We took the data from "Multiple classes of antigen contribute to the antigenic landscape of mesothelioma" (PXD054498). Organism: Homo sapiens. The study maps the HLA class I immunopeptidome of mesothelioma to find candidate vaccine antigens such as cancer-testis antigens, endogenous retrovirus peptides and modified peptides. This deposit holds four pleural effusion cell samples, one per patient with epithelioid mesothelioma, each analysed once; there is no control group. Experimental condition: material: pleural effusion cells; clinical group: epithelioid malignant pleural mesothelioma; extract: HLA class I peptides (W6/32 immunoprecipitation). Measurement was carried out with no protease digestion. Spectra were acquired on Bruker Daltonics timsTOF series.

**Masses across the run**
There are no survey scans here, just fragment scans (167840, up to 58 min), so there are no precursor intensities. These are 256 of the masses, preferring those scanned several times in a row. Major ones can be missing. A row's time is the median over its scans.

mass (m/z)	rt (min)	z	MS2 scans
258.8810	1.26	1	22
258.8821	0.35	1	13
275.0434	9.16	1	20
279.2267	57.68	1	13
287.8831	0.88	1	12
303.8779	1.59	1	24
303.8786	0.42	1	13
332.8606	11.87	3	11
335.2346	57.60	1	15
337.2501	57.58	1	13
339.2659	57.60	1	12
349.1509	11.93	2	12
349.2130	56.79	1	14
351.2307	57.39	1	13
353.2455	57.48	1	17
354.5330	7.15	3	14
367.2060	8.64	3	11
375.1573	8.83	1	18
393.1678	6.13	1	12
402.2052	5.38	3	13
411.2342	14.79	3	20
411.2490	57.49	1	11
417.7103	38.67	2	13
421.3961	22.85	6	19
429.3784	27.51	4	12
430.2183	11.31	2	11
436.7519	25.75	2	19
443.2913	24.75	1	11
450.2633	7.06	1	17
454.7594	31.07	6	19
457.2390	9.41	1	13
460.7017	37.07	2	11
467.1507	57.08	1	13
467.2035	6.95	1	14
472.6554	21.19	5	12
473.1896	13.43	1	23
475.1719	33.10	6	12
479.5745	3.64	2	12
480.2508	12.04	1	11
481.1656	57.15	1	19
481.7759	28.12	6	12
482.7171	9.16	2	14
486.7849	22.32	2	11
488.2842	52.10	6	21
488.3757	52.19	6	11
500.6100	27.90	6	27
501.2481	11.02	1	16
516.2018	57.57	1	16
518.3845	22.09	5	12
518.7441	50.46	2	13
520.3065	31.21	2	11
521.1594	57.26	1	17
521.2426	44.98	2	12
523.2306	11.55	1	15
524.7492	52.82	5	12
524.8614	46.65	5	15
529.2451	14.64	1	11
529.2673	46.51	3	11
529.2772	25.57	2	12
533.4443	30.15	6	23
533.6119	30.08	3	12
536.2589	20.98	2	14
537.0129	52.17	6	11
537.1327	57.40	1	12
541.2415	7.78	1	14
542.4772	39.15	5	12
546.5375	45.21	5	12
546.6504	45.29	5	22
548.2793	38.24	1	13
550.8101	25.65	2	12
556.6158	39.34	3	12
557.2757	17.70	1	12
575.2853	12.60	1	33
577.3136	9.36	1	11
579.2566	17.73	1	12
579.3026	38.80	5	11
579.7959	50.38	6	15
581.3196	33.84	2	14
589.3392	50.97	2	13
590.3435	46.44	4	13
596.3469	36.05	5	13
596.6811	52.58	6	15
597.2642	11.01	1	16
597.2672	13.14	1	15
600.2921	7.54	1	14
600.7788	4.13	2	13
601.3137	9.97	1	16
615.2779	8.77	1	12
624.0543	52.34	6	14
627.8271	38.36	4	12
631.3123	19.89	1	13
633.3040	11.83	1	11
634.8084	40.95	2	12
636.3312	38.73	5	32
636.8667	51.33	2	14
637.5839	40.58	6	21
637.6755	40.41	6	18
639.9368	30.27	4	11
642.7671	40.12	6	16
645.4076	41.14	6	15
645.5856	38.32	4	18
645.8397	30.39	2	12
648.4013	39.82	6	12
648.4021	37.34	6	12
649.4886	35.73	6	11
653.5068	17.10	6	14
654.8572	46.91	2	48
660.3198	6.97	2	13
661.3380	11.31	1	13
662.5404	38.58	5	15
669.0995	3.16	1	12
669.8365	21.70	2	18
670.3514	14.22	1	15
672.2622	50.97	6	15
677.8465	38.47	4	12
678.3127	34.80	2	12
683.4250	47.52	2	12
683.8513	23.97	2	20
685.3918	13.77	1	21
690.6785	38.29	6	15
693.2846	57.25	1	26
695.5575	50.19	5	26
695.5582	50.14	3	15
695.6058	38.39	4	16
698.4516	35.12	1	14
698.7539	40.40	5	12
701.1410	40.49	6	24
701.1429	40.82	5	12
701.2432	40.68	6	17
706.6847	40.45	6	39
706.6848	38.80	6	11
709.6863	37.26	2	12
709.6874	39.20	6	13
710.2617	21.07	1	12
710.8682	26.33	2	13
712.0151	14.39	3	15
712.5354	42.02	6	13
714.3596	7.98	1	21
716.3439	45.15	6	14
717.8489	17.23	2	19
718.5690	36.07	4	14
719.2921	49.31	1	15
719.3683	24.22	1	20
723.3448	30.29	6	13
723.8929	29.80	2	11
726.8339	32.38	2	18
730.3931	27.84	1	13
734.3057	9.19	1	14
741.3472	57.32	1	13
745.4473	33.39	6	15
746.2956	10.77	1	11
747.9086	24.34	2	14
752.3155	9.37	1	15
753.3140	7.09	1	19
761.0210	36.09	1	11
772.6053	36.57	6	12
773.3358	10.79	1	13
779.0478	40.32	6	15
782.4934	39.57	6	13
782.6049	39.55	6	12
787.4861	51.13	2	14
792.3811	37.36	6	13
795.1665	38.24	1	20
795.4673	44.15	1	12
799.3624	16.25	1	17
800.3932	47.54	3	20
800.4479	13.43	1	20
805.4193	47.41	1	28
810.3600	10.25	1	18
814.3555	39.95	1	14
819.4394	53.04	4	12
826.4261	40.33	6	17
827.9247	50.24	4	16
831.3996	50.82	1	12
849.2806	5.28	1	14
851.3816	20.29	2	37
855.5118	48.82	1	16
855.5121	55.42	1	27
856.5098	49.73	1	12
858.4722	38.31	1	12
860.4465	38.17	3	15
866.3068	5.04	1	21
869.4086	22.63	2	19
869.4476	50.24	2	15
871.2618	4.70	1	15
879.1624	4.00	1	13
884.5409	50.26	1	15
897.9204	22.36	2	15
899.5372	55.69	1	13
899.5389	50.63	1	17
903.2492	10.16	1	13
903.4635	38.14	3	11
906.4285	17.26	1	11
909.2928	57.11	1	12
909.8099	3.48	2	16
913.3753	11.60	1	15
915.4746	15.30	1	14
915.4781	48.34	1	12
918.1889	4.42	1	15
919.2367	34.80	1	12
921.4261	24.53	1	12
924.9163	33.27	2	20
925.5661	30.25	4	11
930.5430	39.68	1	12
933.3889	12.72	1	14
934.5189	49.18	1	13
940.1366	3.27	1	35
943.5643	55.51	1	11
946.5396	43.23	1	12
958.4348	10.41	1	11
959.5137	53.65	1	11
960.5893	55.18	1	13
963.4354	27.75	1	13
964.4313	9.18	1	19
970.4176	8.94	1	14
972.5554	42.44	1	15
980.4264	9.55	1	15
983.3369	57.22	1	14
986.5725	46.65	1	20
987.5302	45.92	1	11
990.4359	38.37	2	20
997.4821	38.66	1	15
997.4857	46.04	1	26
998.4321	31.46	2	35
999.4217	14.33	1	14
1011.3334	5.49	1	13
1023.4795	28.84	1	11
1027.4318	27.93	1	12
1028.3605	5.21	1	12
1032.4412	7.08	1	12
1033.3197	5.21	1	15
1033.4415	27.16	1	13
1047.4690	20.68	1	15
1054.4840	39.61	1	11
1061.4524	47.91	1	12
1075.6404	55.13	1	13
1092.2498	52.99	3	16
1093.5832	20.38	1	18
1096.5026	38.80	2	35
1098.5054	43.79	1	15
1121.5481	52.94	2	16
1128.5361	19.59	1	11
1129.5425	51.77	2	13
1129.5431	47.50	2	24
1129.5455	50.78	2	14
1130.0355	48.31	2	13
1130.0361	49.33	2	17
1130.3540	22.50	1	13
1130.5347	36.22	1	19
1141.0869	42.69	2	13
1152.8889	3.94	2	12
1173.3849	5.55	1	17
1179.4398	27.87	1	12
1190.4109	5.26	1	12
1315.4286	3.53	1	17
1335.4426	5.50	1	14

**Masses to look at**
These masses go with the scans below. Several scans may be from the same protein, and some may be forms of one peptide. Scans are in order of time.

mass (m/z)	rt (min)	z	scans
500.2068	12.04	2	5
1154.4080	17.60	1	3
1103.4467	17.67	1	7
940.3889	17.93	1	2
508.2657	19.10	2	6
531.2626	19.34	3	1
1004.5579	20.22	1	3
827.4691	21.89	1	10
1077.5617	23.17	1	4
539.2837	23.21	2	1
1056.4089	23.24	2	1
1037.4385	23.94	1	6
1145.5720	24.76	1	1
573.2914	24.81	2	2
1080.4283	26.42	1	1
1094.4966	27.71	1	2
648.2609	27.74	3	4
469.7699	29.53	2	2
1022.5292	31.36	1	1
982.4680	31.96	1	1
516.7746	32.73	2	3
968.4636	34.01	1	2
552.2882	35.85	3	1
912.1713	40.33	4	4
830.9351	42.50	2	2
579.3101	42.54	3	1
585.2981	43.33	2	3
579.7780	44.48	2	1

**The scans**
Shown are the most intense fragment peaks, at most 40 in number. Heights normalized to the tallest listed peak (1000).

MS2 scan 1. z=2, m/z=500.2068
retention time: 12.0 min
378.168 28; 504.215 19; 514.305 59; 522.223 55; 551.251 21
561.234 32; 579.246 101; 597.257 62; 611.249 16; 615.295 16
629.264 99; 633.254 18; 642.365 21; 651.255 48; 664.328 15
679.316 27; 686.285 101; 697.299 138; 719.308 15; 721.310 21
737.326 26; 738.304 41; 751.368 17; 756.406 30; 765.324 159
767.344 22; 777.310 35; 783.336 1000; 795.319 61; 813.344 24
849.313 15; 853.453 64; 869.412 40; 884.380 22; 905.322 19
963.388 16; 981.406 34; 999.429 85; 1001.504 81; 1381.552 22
Best candidate: unidentified

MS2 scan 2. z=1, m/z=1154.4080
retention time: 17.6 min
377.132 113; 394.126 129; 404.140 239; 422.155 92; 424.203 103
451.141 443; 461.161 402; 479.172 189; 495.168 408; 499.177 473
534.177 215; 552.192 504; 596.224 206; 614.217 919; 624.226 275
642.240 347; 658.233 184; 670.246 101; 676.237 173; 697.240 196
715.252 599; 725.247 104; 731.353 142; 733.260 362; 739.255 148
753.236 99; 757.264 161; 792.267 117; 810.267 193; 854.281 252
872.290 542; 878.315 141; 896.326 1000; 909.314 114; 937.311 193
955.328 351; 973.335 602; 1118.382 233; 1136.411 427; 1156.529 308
Best candidate: EEYGYDDTY - 0.99
Source protein: KH domain-containing, RNA-binding, signal transduction-associated protein 1 (KHDRBS1, Q07666)
Ion assignments:
394.126	internal YDD
422.155	b3
451.141	internal GYDD
461.161	b4-H2O
479.172	b4
495.168	y4-H2O
499.177	internal YGYD
624.226	b5-H2O
642.240	b5
658.233	y5-H2O
676.237	y5
715.252	y6-H2O
733.260	y6
739.255	b6-H2O
757.264	b6
854.281	b7-H2O
872.290	b7
878.315	y7-H2O
896.326	y7
955.328	b8-H2O
973.335	b8
1136.411	prec-H2O

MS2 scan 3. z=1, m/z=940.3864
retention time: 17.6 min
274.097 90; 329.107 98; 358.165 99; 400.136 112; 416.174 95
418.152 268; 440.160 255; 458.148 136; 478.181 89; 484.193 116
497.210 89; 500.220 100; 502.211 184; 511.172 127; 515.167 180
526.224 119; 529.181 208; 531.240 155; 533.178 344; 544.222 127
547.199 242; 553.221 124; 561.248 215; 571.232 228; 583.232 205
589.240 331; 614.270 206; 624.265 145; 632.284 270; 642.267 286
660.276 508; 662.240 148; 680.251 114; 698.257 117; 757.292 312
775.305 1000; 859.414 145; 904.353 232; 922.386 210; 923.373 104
Best candidate: LEDSGSADF - 0.99
Source protein: Scavenger receptor cysteine-rich type 1 protein M130 (CD163, Q86VB7)
Ion assignments:
274.097	internal SAD
502.211	b5
561.248	a6
571.232	b6-H2O
583.232	y6
589.240	b6
632.284	a7
642.267	b7-H2O
660.276	b7
680.251	y7-H2O
698.257	y7
757.292	b8-H2O
775.305	b8

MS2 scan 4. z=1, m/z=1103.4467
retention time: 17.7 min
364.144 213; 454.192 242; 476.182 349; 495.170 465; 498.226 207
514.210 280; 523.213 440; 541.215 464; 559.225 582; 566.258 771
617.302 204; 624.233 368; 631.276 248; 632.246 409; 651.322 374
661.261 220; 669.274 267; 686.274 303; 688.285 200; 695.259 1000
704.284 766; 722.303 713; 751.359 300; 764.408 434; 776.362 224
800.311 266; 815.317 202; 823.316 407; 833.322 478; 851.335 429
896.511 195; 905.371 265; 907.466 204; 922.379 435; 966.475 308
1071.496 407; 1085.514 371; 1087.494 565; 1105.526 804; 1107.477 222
Best candidate: EVQDSYEAY - 0.99
Source protein: KH domain-containing, RNA-binding, signal transduction-associated protein 1 (KHDRBS1, Q07666)
Ion assignments:
364.144	y3-H2O
454.192	b4-H2O
495.170	internal DSYE
541.215	b5-H2O
559.225	b5
632.246	y5
704.284	b6-H2O
722.303	b6
833.322	b7-H2O
851.335	b7
905.371	b8-NH3
922.379	b8

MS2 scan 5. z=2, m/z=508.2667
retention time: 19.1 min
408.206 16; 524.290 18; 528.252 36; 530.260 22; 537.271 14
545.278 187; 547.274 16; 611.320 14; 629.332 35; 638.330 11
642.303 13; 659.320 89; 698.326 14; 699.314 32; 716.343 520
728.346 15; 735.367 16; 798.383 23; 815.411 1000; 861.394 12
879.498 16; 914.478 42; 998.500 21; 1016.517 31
Best candidate: TVVGNPRSW - 0.99
Source protein: Transmembrane 9 superfamily member 1 (TM9SF1, O15321)
Ion assignments:
408.206	y7 2+
528.252	y4-NH3
545.278	y4
659.320	y5
698.326	y6-H2O
699.314	y6-NH3
716.343	y6
798.383	y7-NH3
815.411	y7
914.478	y8

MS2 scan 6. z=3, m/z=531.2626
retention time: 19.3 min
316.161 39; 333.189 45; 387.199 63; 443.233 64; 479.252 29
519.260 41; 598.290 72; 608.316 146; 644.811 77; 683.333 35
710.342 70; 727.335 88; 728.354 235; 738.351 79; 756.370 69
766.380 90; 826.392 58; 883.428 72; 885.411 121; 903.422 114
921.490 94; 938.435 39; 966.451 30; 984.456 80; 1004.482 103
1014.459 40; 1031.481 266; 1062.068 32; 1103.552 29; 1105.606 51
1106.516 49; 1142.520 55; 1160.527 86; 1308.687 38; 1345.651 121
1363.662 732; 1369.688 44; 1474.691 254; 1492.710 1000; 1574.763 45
Best candidate: not identified

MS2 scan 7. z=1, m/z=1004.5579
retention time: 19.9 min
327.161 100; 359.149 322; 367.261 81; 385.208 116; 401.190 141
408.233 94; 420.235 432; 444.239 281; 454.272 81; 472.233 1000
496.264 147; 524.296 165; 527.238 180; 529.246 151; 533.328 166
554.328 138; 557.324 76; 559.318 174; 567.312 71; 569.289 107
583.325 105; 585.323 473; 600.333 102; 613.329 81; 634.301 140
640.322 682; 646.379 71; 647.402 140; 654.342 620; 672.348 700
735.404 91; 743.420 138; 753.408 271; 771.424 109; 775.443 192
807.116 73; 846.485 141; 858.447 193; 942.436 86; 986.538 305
Best candidate: SAAELISVSK - 0.99
Source protein: Scavenger receptor cysteine-rich type 1 protein M130 (CD163, Q86VB7)
Ion assignments:
359.149	b4
385.208	internal AAEL
420.235	y4
444.239	a5
472.233	b5
533.328	y5
557.324	a6
567.312	b6-H2O
585.323	b6
654.342	b7-H2O
672.348	b7
743.420	a8
753.408	b8-H2O
771.424	b8
775.443	y7
846.485	y8
858.447	b9
986.538	prec-H2O

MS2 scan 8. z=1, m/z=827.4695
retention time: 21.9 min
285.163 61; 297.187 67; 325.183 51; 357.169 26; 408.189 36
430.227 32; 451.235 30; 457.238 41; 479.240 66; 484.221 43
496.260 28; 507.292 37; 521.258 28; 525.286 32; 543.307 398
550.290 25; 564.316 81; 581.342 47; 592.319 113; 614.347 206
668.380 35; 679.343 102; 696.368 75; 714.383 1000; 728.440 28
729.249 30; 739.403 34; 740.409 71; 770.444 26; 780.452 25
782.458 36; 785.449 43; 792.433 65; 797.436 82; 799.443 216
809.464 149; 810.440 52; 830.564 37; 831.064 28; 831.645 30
Best candidate: GRAPGGLSL - 0.99
Source protein: Transcription factor JunB (JUNB, P17275)
Ion assignments:
285.163	b3
325.183	internal PGGL
479.240	b6-NH3
496.260	b6
525.286	y6-H2O
543.307	y6
592.319	b7-NH3
614.347	y7
668.380	a8
679.343	b8-NH3
696.368	b8
770.444	y8
809.464	prec-H2O
810.440	prec-NH3

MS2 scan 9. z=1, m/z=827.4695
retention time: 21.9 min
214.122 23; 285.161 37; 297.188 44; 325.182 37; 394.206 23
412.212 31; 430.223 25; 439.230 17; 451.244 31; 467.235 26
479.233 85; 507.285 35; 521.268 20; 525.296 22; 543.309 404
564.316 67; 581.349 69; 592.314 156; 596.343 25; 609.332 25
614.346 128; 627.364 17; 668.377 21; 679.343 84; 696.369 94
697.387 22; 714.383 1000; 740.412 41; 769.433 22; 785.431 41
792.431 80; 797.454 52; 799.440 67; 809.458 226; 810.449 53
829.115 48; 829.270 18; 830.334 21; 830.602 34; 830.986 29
The same precursor as scan 8 and at about the same time. Shared peaks include scan 8's b3, b8, y6 and y7.
Best candidate: GRAPGGLSL - 0.99
Source protein: Transcription factor JunB (JUNB, P17275)
Ion assignments:
214.122	b2
285.161	b3
325.182	internal PGGL
412.212	internal PGGLS
439.230	b5
479.233	b6-NH3
525.296	y6-H2O
543.309	y6
592.314	b7-NH3
596.343	y7-H2O
609.332	b7
614.346	y7
668.377	a8
679.343	b8-NH3
696.369	b8
809.458	prec-H2O
810.449	prec-NH3

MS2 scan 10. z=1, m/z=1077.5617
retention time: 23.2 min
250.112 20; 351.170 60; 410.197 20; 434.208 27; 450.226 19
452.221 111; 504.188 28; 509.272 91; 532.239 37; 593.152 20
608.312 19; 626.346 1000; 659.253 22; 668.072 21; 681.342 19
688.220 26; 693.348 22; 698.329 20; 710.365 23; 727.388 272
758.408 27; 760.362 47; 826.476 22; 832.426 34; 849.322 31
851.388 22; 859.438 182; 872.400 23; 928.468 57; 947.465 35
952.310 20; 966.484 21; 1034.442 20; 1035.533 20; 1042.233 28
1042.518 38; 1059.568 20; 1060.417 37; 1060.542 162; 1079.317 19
Best candidate: NHVTPPNVSL - 0.99
Source protein: Transcription factor JunB (JUNB, P17275)
Ion assignments:
351.170	b3
410.197	internal TPPN
452.221	b4
532.239	b5-NH3
626.346	y6
710.365	y7-NH3
727.388	y7
760.362	b7
826.476	y8
859.438	b8
928.468	b9-H2O
1059.568	prec-H2O
1060.542	prec-NH3

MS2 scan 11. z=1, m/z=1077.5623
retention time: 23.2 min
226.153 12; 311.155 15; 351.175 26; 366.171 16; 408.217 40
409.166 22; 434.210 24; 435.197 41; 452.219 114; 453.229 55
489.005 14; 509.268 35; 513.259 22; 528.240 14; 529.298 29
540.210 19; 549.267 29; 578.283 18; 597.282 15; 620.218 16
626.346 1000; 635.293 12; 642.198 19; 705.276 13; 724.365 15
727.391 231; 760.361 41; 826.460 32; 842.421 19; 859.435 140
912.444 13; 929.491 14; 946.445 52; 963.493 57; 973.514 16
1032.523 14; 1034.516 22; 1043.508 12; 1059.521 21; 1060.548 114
Same precursor as scan 10 and at about the same time. The peaks in common include scan 10's b3, b4, b7, b8, y6, y7 and y8.
Best candidate: NHVTPPNVSL - 0.99
Source protein: Transcription factor JunB (JUNB, P17275)
Ion assignments:
351.175	b3
408.217	internal PPNV
452.219	b4
453.229	b4 isotope
529.298	y5
549.267	b5
626.346	y6
727.391	y7
760.361	b7
826.460	y8
842.421	b8-NH3
859.435	b8
946.445	b9
1060.548	prec-NH3

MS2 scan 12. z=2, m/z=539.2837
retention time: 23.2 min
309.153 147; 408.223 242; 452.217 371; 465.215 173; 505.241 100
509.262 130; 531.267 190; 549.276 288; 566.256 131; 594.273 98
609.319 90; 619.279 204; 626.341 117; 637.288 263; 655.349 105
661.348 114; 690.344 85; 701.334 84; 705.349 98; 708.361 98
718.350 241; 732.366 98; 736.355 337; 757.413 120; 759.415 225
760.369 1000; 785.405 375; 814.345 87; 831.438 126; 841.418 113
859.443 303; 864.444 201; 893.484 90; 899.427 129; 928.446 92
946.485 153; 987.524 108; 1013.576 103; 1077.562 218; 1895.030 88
Same neutral mass as scan 10, at another charge and at about the same time. Shared peaks include that scan's b4, b7, b8 and y6.
Best candidate: NHVTPPNVSL - 0.99
Source protein: Transcription factor JunB (JUNB, P17275)
Ion assignments:
309.153	internal PPN
408.223	internal PPNV
452.217	b4
465.215	b9-NH3 2+
531.267	b5-H2O
549.276	b5
609.319	y6-NH3
626.341	y6
732.366	a7
760.369	b7
831.438	a8
841.418	b8-H2O
859.443	b8
928.446	b9-H2O
946.485	b9
1077.562	prec

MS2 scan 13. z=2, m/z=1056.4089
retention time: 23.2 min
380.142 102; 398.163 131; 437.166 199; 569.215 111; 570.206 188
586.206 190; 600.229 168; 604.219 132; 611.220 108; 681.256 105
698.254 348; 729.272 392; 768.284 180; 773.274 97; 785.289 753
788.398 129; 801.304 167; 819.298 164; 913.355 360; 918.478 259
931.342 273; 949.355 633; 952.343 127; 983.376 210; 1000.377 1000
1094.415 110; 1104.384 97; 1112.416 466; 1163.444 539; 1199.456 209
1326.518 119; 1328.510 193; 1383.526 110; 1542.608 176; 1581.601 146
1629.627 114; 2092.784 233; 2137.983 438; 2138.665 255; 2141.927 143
Best candidate: SYEGYEGYYSQSQGDSEY - 0.90
Source protein: KH domain-containing, RNA-binding, signal transduction-associated protein 1 (KHDRBS1, Q07666)
Ion assignments:
380.142	b3
398.163	y3
437.166	b4
570.206	y5
600.229	b5
698.254	y6
729.272	b6
768.284	b7-H2O
785.289	y7
913.355	y8
931.342	b8-H2O
949.355	b8
983.376	y9-NH3
1000.377	y9
1094.415	b9-H2O
1112.416	b9
1163.444	y10
1199.456	b10
1326.518	y11
1383.526	y12
1542.608	b13
1581.601	b14-H2O

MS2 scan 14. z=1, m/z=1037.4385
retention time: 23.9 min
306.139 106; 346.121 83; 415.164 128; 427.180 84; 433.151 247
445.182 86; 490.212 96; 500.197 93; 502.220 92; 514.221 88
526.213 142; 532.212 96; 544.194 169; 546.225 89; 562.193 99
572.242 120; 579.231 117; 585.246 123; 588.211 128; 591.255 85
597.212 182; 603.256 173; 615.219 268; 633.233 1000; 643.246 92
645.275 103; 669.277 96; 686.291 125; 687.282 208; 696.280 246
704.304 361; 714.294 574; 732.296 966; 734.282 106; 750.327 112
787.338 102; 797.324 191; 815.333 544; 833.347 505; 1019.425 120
Best candidate: AESTEDVTW - 0.99
Source protein: Fanconi anemia core complex-associated protein 20 (FAAP20, Q6NZ36)
Ion assignments:
306.139	y2
346.121	internal TED
433.151	internal STED
500.197	b5-H2O
502.220	y4-H2O
615.219	b6-H2O
633.233	b6
704.304	a7
714.294	b7-H2O
732.296	b7
750.327	y6
815.333	b8-H2O
833.347	b8
1019.425	prec-H2O

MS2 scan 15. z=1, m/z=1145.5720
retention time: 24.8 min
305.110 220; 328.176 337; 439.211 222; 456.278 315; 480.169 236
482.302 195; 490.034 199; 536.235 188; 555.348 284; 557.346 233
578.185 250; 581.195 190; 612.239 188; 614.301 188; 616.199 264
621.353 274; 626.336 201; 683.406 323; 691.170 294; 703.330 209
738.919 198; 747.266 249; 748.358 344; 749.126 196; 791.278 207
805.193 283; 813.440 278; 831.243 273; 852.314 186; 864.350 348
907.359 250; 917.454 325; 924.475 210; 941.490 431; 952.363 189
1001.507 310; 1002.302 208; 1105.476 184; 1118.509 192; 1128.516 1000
Best candidate: VEVKVQEEW - 0.99
Source protein: Scavenger receptor cysteine-rich type 1 protein M130 (CD163, Q86VB7)
Ion assignments:
456.278	b4
555.348	b5
683.406	b6
917.454	y7
924.475	b8-NH3
941.490	b8

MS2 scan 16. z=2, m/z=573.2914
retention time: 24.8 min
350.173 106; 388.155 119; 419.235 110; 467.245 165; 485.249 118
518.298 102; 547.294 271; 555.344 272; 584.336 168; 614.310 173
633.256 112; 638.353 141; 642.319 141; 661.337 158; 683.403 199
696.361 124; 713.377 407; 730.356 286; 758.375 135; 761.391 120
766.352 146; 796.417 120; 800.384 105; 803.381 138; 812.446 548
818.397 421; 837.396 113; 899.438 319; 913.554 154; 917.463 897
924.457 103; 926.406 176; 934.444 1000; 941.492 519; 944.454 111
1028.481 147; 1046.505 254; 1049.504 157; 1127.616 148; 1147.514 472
Same neutral mass as scan 15, at another charge and at about the same time. Recurring here: that scan's b5, b6, b8 and y7.
Best candidate: VEVKVQEEW - 0.99
Source protein: Scavenger receptor cysteine-rich type 1 protein M130 (CD163, Q86VB7)
Ion assignments:
555.344	b5
683.403	b6
800.384	y6-H2O
812.446	b7
818.397	y6
917.463	y7
924.457	b8-NH3
941.492	b8
1046.505	y8

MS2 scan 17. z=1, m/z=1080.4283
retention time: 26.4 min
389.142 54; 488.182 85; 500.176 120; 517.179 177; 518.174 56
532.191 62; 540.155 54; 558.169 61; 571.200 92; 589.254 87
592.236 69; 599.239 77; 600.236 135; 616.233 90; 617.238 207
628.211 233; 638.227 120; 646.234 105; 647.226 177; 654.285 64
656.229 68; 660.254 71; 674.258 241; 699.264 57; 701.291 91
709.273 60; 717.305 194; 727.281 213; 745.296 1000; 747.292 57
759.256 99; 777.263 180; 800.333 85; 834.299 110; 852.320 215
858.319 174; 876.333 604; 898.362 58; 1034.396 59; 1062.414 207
Best candidate: VEGDSEGAMW - 0.99
Source protein: Serine/threonine-protein phosphatase 6 regulatory subunit 2 (PPP6R2, O75170)
Ion assignments:
389.142	internal EGAM
617.238	b6
674.258	b7
717.305	a8
727.281	b8-H2O
745.296	b8
834.299	y8-H2O
852.320	y8
858.319	b9-H2O
876.333	b9
1062.414	prec-H2O

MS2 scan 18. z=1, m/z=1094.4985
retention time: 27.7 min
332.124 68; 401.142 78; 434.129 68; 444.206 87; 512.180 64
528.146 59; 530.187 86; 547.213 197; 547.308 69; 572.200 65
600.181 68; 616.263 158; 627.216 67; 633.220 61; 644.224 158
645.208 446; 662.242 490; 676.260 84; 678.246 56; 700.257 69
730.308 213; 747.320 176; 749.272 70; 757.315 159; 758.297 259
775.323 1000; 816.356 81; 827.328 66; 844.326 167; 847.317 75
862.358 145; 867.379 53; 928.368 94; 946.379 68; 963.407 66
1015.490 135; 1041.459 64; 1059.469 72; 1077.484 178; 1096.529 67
Best candidate: EVCSENISTL - 0.99
Source protein: Conserved oligomeric Golgi complex subunit 4 (COG4, Q9H9E3)
Ion assignments:
332.124	b3
434.129	internal CSEN
444.206	internal SENI
530.187	b5-H2O
547.308	y5
644.224	b6-H2O
645.208	b6-NH3
662.242	b6
757.315	b7-H2O
758.297	b7-NH3
775.323	b7
862.358	b8
946.379	b9-NH3
963.407	b9
1077.484	prec-NH3

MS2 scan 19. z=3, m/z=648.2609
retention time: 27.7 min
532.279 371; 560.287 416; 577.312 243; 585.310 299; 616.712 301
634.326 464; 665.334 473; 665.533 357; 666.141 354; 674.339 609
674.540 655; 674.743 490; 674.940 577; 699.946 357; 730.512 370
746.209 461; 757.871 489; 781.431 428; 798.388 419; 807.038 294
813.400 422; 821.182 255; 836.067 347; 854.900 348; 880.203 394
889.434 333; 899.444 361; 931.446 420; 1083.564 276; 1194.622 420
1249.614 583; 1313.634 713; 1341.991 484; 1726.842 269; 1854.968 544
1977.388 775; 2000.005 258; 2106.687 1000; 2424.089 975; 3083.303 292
Best candidate: no reliable match

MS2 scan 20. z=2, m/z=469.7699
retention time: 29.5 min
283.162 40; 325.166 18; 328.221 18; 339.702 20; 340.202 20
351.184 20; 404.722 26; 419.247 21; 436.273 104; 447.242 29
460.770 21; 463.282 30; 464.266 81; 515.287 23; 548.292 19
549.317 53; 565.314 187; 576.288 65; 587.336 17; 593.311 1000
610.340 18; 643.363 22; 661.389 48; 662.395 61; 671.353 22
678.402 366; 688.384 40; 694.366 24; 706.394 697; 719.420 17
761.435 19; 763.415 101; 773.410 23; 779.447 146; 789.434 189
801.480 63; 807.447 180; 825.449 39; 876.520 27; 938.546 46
Best candidate: HRGIELTL - 0.95
Source protein: Serine hydroxymethyltransferase, cytosolic (SHMT1, P34896)
Ion assignments:
328.221	y3-H2O
351.184	b3
436.273	a4
447.242	b4-NH3
460.770	prec-H2O 2+
464.266	b4
565.314	a5
576.288	b5-NH3
593.311	b5
678.402	a6
688.384	b6-H2O
706.394	b6
779.447	a7
789.434	b7-H2O
801.480	y7
807.447	b7
938.546	prec

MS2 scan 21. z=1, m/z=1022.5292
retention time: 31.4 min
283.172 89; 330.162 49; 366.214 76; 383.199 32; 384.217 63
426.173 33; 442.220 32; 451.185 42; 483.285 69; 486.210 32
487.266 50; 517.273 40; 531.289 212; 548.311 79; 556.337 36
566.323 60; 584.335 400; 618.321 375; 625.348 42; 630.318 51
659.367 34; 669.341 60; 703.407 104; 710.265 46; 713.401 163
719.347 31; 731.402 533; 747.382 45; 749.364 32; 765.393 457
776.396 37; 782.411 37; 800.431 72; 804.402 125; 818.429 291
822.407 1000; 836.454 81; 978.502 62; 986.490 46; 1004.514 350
Best candidate: TVGPKTFSW - 0.99
Source protein: Fanconi anemia core complex-associated protein 20 (FAAP20, Q6NZ36)
Ion assignments:
283.172	internal GPK
384.217	internal GPKT
483.285	b5
556.337	a6
566.323	b6-H2O
584.335	b6
703.407	a7
713.401	b7-H2O
731.402	b7
747.382	y6-H2O
765.393	y6
800.431	b8-H2O
804.402	y7-H2O
818.429	b8
822.407	y7
1004.514	prec-H2O

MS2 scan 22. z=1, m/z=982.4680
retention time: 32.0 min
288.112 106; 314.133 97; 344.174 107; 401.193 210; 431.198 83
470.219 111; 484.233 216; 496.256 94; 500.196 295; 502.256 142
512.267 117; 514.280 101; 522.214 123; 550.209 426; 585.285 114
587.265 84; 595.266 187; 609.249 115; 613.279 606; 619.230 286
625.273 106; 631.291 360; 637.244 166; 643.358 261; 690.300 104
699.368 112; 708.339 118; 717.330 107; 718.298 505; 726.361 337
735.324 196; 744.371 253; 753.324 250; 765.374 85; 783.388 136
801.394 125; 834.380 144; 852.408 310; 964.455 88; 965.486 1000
Best candidate: SEALTELGY - 0.99
Source protein: Serine hydroxymethyltransferase, cytosolic (SHMT1, P34896)
Ion assignments:
288.112	b3
344.174	internal LTE
401.193	b4
484.233	b5-H2O
502.256	b5
613.279	b6-H2O
631.291	b6
726.361	b7-H2O
744.371	b7
783.388	b8-H2O
801.394	b8
964.455	prec-H2O

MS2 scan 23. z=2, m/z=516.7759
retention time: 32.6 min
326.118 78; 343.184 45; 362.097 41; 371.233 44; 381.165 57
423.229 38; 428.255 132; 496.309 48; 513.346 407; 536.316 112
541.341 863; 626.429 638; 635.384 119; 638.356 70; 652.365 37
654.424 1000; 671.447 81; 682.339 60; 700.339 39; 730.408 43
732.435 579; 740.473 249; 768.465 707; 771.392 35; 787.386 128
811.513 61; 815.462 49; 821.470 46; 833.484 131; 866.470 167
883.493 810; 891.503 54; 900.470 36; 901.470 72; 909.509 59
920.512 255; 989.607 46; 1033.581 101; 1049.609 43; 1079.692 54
Best candidate: TRIGLINDM - 0.99
Source protein: Eukaryotic translation initiation factor 3 subunit A (EIF3A, Q14152)
Ion assignments:
362.097	y3-NH3
371.233	b3
428.255	b4
513.346	a5
541.341	b5
626.429	a6
654.424	b6
740.473	a7
768.465	b7
866.470	b8-NH3
883.493	b8

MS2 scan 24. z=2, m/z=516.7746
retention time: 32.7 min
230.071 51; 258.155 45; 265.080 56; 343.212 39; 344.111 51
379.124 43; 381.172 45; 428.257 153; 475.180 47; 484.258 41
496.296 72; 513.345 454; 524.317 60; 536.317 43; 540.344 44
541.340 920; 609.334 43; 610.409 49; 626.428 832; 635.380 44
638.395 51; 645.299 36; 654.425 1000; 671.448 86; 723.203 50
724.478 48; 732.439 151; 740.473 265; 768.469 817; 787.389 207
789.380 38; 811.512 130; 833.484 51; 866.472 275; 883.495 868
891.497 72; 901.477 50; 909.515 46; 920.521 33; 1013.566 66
Same precursor as scan 23 and at about the same time. Recurring here: scan 23's b4, b5, b6, b7 and b8.
Best candidate: TRIGLINDM - 0.99
Source protein: Eukaryotic translation initiation factor 3 subunit A (EIF3A, Q14152)
Ion assignments:
230.071	internal ND
258.155	b2
265.080	y2
379.124	y3
428.257	b4
475.180	y4-NH3
513.345	a5
524.317	b5-NH3
541.340	b5
626.428	a6
654.425	b6
740.473	a7
768.469	b7
866.472	b8-NH3
883.495	b8

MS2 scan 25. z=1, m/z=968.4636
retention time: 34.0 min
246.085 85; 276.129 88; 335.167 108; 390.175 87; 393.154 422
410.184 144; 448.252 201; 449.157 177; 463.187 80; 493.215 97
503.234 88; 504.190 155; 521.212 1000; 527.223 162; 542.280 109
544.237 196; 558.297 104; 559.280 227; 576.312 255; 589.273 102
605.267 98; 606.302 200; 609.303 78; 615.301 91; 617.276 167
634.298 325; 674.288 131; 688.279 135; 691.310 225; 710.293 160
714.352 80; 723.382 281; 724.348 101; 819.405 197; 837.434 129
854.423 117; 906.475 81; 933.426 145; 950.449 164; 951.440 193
Best candidate: NMFQIGKM - 0.99
Source protein: Activated RNA polymerase II transcriptional coactivator p15 (SUB1, P53999)
Ion assignments:
246.085	b2
276.129	internal FQ
335.167	y3
393.154	b3
448.252	y4
493.215	a4
504.190	b4-NH3
521.212	b4
559.280	y5-NH3
576.312	y5
606.302	a5
617.276	b5-NH3
634.298	b5
674.288	b6-NH3
691.310	b6
723.382	y6
819.405	b7
854.423	y7
950.449	prec-H2O
951.440	prec-NH3

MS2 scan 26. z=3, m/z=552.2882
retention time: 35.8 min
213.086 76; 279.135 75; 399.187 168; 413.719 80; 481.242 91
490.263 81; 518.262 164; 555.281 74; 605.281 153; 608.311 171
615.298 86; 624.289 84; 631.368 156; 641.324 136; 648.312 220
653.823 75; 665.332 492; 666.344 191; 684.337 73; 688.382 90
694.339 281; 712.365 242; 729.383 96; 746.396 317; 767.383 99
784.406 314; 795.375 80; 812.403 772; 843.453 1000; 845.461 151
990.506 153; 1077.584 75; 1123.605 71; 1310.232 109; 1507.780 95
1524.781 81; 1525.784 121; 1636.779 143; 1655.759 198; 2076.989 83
Best candidate: FGKQGFFPDSVNKAL - 0.90
Source protein: Apolipoprotein B-100 (APOB, P04114)
Ion assignments:
213.086	internal PD
399.187	internal PDSV
413.719	y8-NH3 2+
518.262	b5
631.368	y6
641.324	internal PDSVNK
648.312	b6-NH3
653.823	b12-H2O 2+
665.332	b6
666.344	b6 isotope
729.383	y7-NH3
746.396	y7
784.406	a7
795.375	b7-NH3
812.403	b7
843.453	y8
990.506	y9
1507.780	y14

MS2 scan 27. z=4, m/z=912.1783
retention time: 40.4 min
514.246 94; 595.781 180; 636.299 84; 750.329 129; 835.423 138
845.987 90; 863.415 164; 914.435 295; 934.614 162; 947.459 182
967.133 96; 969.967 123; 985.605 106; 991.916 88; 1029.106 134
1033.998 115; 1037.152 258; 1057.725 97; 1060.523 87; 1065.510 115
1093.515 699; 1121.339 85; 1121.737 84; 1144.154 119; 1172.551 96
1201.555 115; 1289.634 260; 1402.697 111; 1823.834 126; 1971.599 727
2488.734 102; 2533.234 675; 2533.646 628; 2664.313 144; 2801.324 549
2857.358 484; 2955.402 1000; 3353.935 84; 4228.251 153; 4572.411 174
Best candidate: no peptide assigned

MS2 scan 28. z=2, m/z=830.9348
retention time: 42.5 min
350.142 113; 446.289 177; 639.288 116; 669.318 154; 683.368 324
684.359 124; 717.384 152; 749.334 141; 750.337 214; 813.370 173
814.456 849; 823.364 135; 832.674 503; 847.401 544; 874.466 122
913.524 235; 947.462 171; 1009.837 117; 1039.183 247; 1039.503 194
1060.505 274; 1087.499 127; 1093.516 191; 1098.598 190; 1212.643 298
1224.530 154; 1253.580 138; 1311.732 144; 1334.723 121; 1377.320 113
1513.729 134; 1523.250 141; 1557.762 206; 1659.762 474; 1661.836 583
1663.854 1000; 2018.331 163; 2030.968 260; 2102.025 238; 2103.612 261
Best candidate: YWVNGQVPDGVSKVL - 0.90
Source protein: Apolipoprotein B-100 (APOB, P04114)
Ion assignments:
350.142	b2
446.289	y4
814.456	y8
847.401	b7
913.524	y9
1098.598	y11
1212.643	y12
1311.732	y13

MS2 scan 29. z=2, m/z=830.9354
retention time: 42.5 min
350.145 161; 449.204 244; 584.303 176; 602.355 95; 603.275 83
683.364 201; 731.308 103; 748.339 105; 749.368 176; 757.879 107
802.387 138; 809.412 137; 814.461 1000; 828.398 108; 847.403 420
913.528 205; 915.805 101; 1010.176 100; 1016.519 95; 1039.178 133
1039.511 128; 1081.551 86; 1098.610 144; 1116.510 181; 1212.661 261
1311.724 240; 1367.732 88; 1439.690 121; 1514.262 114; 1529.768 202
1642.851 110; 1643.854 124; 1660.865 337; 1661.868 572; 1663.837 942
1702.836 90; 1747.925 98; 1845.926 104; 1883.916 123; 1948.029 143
The same precursor as scan 28 and at about the same time. The peaks in common include scan 28's b2, b7, y8, y9, y11, y12 and y13.
Best candidate: YWVNGQVPDGVSKVL - 0.99
Source protein: Apolipoprotein B-100 (APOB, P04114)
Ion assignments:
350.145	b2
584.303	internal PDGVSK
731.308	b6-NH3
748.339	b6
814.461	y8
847.403	b7
913.528	y9
1098.610	y11
1116.510	b10
1212.661	y12
1311.724	y13
1529.768	b14
1660.865	prec
1661.868	prec isotope

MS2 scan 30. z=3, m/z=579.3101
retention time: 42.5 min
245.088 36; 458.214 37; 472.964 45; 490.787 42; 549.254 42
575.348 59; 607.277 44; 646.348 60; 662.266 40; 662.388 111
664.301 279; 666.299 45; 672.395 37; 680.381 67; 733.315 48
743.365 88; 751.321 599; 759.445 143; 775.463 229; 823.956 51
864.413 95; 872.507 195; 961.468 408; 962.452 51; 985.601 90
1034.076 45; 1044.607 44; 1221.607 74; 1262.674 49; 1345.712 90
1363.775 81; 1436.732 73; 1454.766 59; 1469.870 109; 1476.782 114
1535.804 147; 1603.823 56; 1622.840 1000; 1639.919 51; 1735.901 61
Best candidate: ISVSKFLPISGMEKEA - 0.99
Source protein: Scavenger receptor cysteine-rich type 1 protein M130 (CD163, Q86VB7)
Ion assignments:
458.214	y4-H2O
607.277	y5
662.388	b6
664.301	y6
733.315	y7-H2O
751.321	y7
759.445	b14 2+
775.463	b7
823.956	b15 2+
864.413	y8
872.507	b8
961.468	y9
985.601	b9
1221.607	y11
1436.732	y13
1535.804	y14
1622.840	y15
1735.901	prec

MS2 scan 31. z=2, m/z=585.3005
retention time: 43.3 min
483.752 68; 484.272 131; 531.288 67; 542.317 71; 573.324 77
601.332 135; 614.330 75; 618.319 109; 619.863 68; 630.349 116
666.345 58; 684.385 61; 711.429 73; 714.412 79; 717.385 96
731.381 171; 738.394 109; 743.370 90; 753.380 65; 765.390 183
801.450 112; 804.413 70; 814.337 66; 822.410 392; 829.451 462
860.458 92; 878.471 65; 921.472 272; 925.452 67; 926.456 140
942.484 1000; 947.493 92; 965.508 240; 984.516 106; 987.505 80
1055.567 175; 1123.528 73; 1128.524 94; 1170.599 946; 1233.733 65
Relative to scan 21, this peptide measures about 147.06 Da heavier. The peaks in common include that scan's y6 and y7. Moved by the same mass: that scan's b5 to 630.349 (b6 here), b7 to 878.471 (b8 here), b8 to 965.508 (b9 here).
Best candidate: FTVGPKTFSW - 0.99
Source protein: Fanconi anemia core complex-associated protein 20 (FAAP20, Q6NZ36)
Ion assignments:
630.349	b6
731.381	b7
765.390	y6
804.413	y7-H2O
822.410	y7
860.458	b8-H2O
878.471	b8
921.472	y8
947.493	b9-H2O
965.508	b9

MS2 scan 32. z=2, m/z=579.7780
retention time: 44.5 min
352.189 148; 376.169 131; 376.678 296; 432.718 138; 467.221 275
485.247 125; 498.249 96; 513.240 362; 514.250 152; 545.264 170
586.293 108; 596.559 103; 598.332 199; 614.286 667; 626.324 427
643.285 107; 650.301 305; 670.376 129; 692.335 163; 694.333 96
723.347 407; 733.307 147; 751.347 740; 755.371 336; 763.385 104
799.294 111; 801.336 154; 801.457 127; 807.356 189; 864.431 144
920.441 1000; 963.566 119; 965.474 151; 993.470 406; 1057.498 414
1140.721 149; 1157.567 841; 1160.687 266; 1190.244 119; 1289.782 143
Best candidate: THLDFHLEF - 0.99
Source protein: Transmembrane 9 superfamily member 1 (TM9SF1, O15321)
Ion assignments:
352.189	b3
376.169	b6 2+
432.718	b7 2+
467.221	b4
513.240	internal HLDF
514.250	internal HLDF isotope
545.264	y4
586.293	a5
614.286	b5
692.335	y5
723.347	a6
751.347	b6
807.356	y6
864.431	b7
920.441	y7
965.474	a8
993.470	b8
1057.498	y8

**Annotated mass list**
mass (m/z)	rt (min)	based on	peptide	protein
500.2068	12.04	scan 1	unlabelled	-
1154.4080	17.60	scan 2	EEYGYDDTY	KHDRBS1
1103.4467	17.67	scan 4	EVQDSYEAY	KHDRBS1
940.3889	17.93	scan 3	LEDSGSADF	CD163
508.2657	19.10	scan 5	TVVGNPRSW	TM9SF1
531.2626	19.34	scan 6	unlabelled	-
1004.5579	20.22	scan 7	SAAELISVSK	CD163
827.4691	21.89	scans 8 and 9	GRAPGGLSL	JUNB
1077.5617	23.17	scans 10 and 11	NHVTPPNVSL	JUNB
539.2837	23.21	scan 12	NHVTPPNVSL	JUNB
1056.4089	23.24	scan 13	SYEGYEGYYSQSQGDSEY	KHDRBS1
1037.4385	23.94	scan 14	AESTEDVTW	FAAP20
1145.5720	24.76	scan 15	VEVKVQEEW	CD163
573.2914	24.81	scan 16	VEVKVQEEW	CD163
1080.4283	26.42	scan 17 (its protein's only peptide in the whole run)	VEGDSEGAMW	PPP6R2 (rests on one peptide)
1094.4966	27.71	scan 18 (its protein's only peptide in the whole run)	EVCSENISTL	COG4 (rests on one peptide)
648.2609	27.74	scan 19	unlabelled	-
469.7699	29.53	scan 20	HRGIELTL	SHMT1
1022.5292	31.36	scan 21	TVGPKTFSW	FAAP20
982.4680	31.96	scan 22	SEALTELGY	SHMT1
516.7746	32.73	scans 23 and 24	TRIGLINDM	EIF3A
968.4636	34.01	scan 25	NMFQIGKM	SUB1
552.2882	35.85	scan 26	FGKQGFFPDSVNKAL	APOB
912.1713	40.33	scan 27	unlabelled	-
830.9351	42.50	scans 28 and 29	YWVNGQVPDGVSKVL	APOB
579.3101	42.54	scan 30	ISVSKFLPISGMEKEA	CD163
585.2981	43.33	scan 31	FTVGPKTFSW	FAAP20
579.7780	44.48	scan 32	THLDFHLEF	TM9SF1

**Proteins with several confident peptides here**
- Scans 2, 4 and 13: 3 peptides of KH domain-containing, RNA-binding, signal transduction-associated protein 1 (KHDRBS1, Q07666). These scans cover residues 367-375, 379-396 and 403-411 of its 443 residues.
- Scans 3, 7, 15, 16 and 30: 4 peptides of Scavenger receptor cysteine-rich type 1 protein M130 (CD163, Q86VB7). These scans cover residues 9-17, 64-72 and 1124-1144 of its 1156 residues.
- Scans 5 and 32: 2 peptides of Transmembrane 9 superfamily member 1 (TM9SF1, O15321). These scans cover residues 2-10 and 161-169 of its 606 residues.
- Scans 8, 9, 10, 11 and 12: 2 peptides of Transcription factor JunB (JUNB, P17275). These scans cover residues 21-29 and 150-159 of its 347 residues.
- Scans 14, 21 and 31: 3 peptides of Fanconi anemia core complex-associated protein 20 (FAAP20, Q6NZ36). These scans cover residues 78-87 and 172-180 of its 180 residues.
- Scans 20 and 22: 2 peptides of Serine hydroxymethyltransferase, cytosolic (SHMT1, P34896). These scans cover residues 339-347 and 426-433 of its 483 residues.
- Scans 26, 28 and 29: 2 peptides of Apolipoprotein B-100 (APOB, P04114). These scans cover residues 705-734 of its 4563 residues.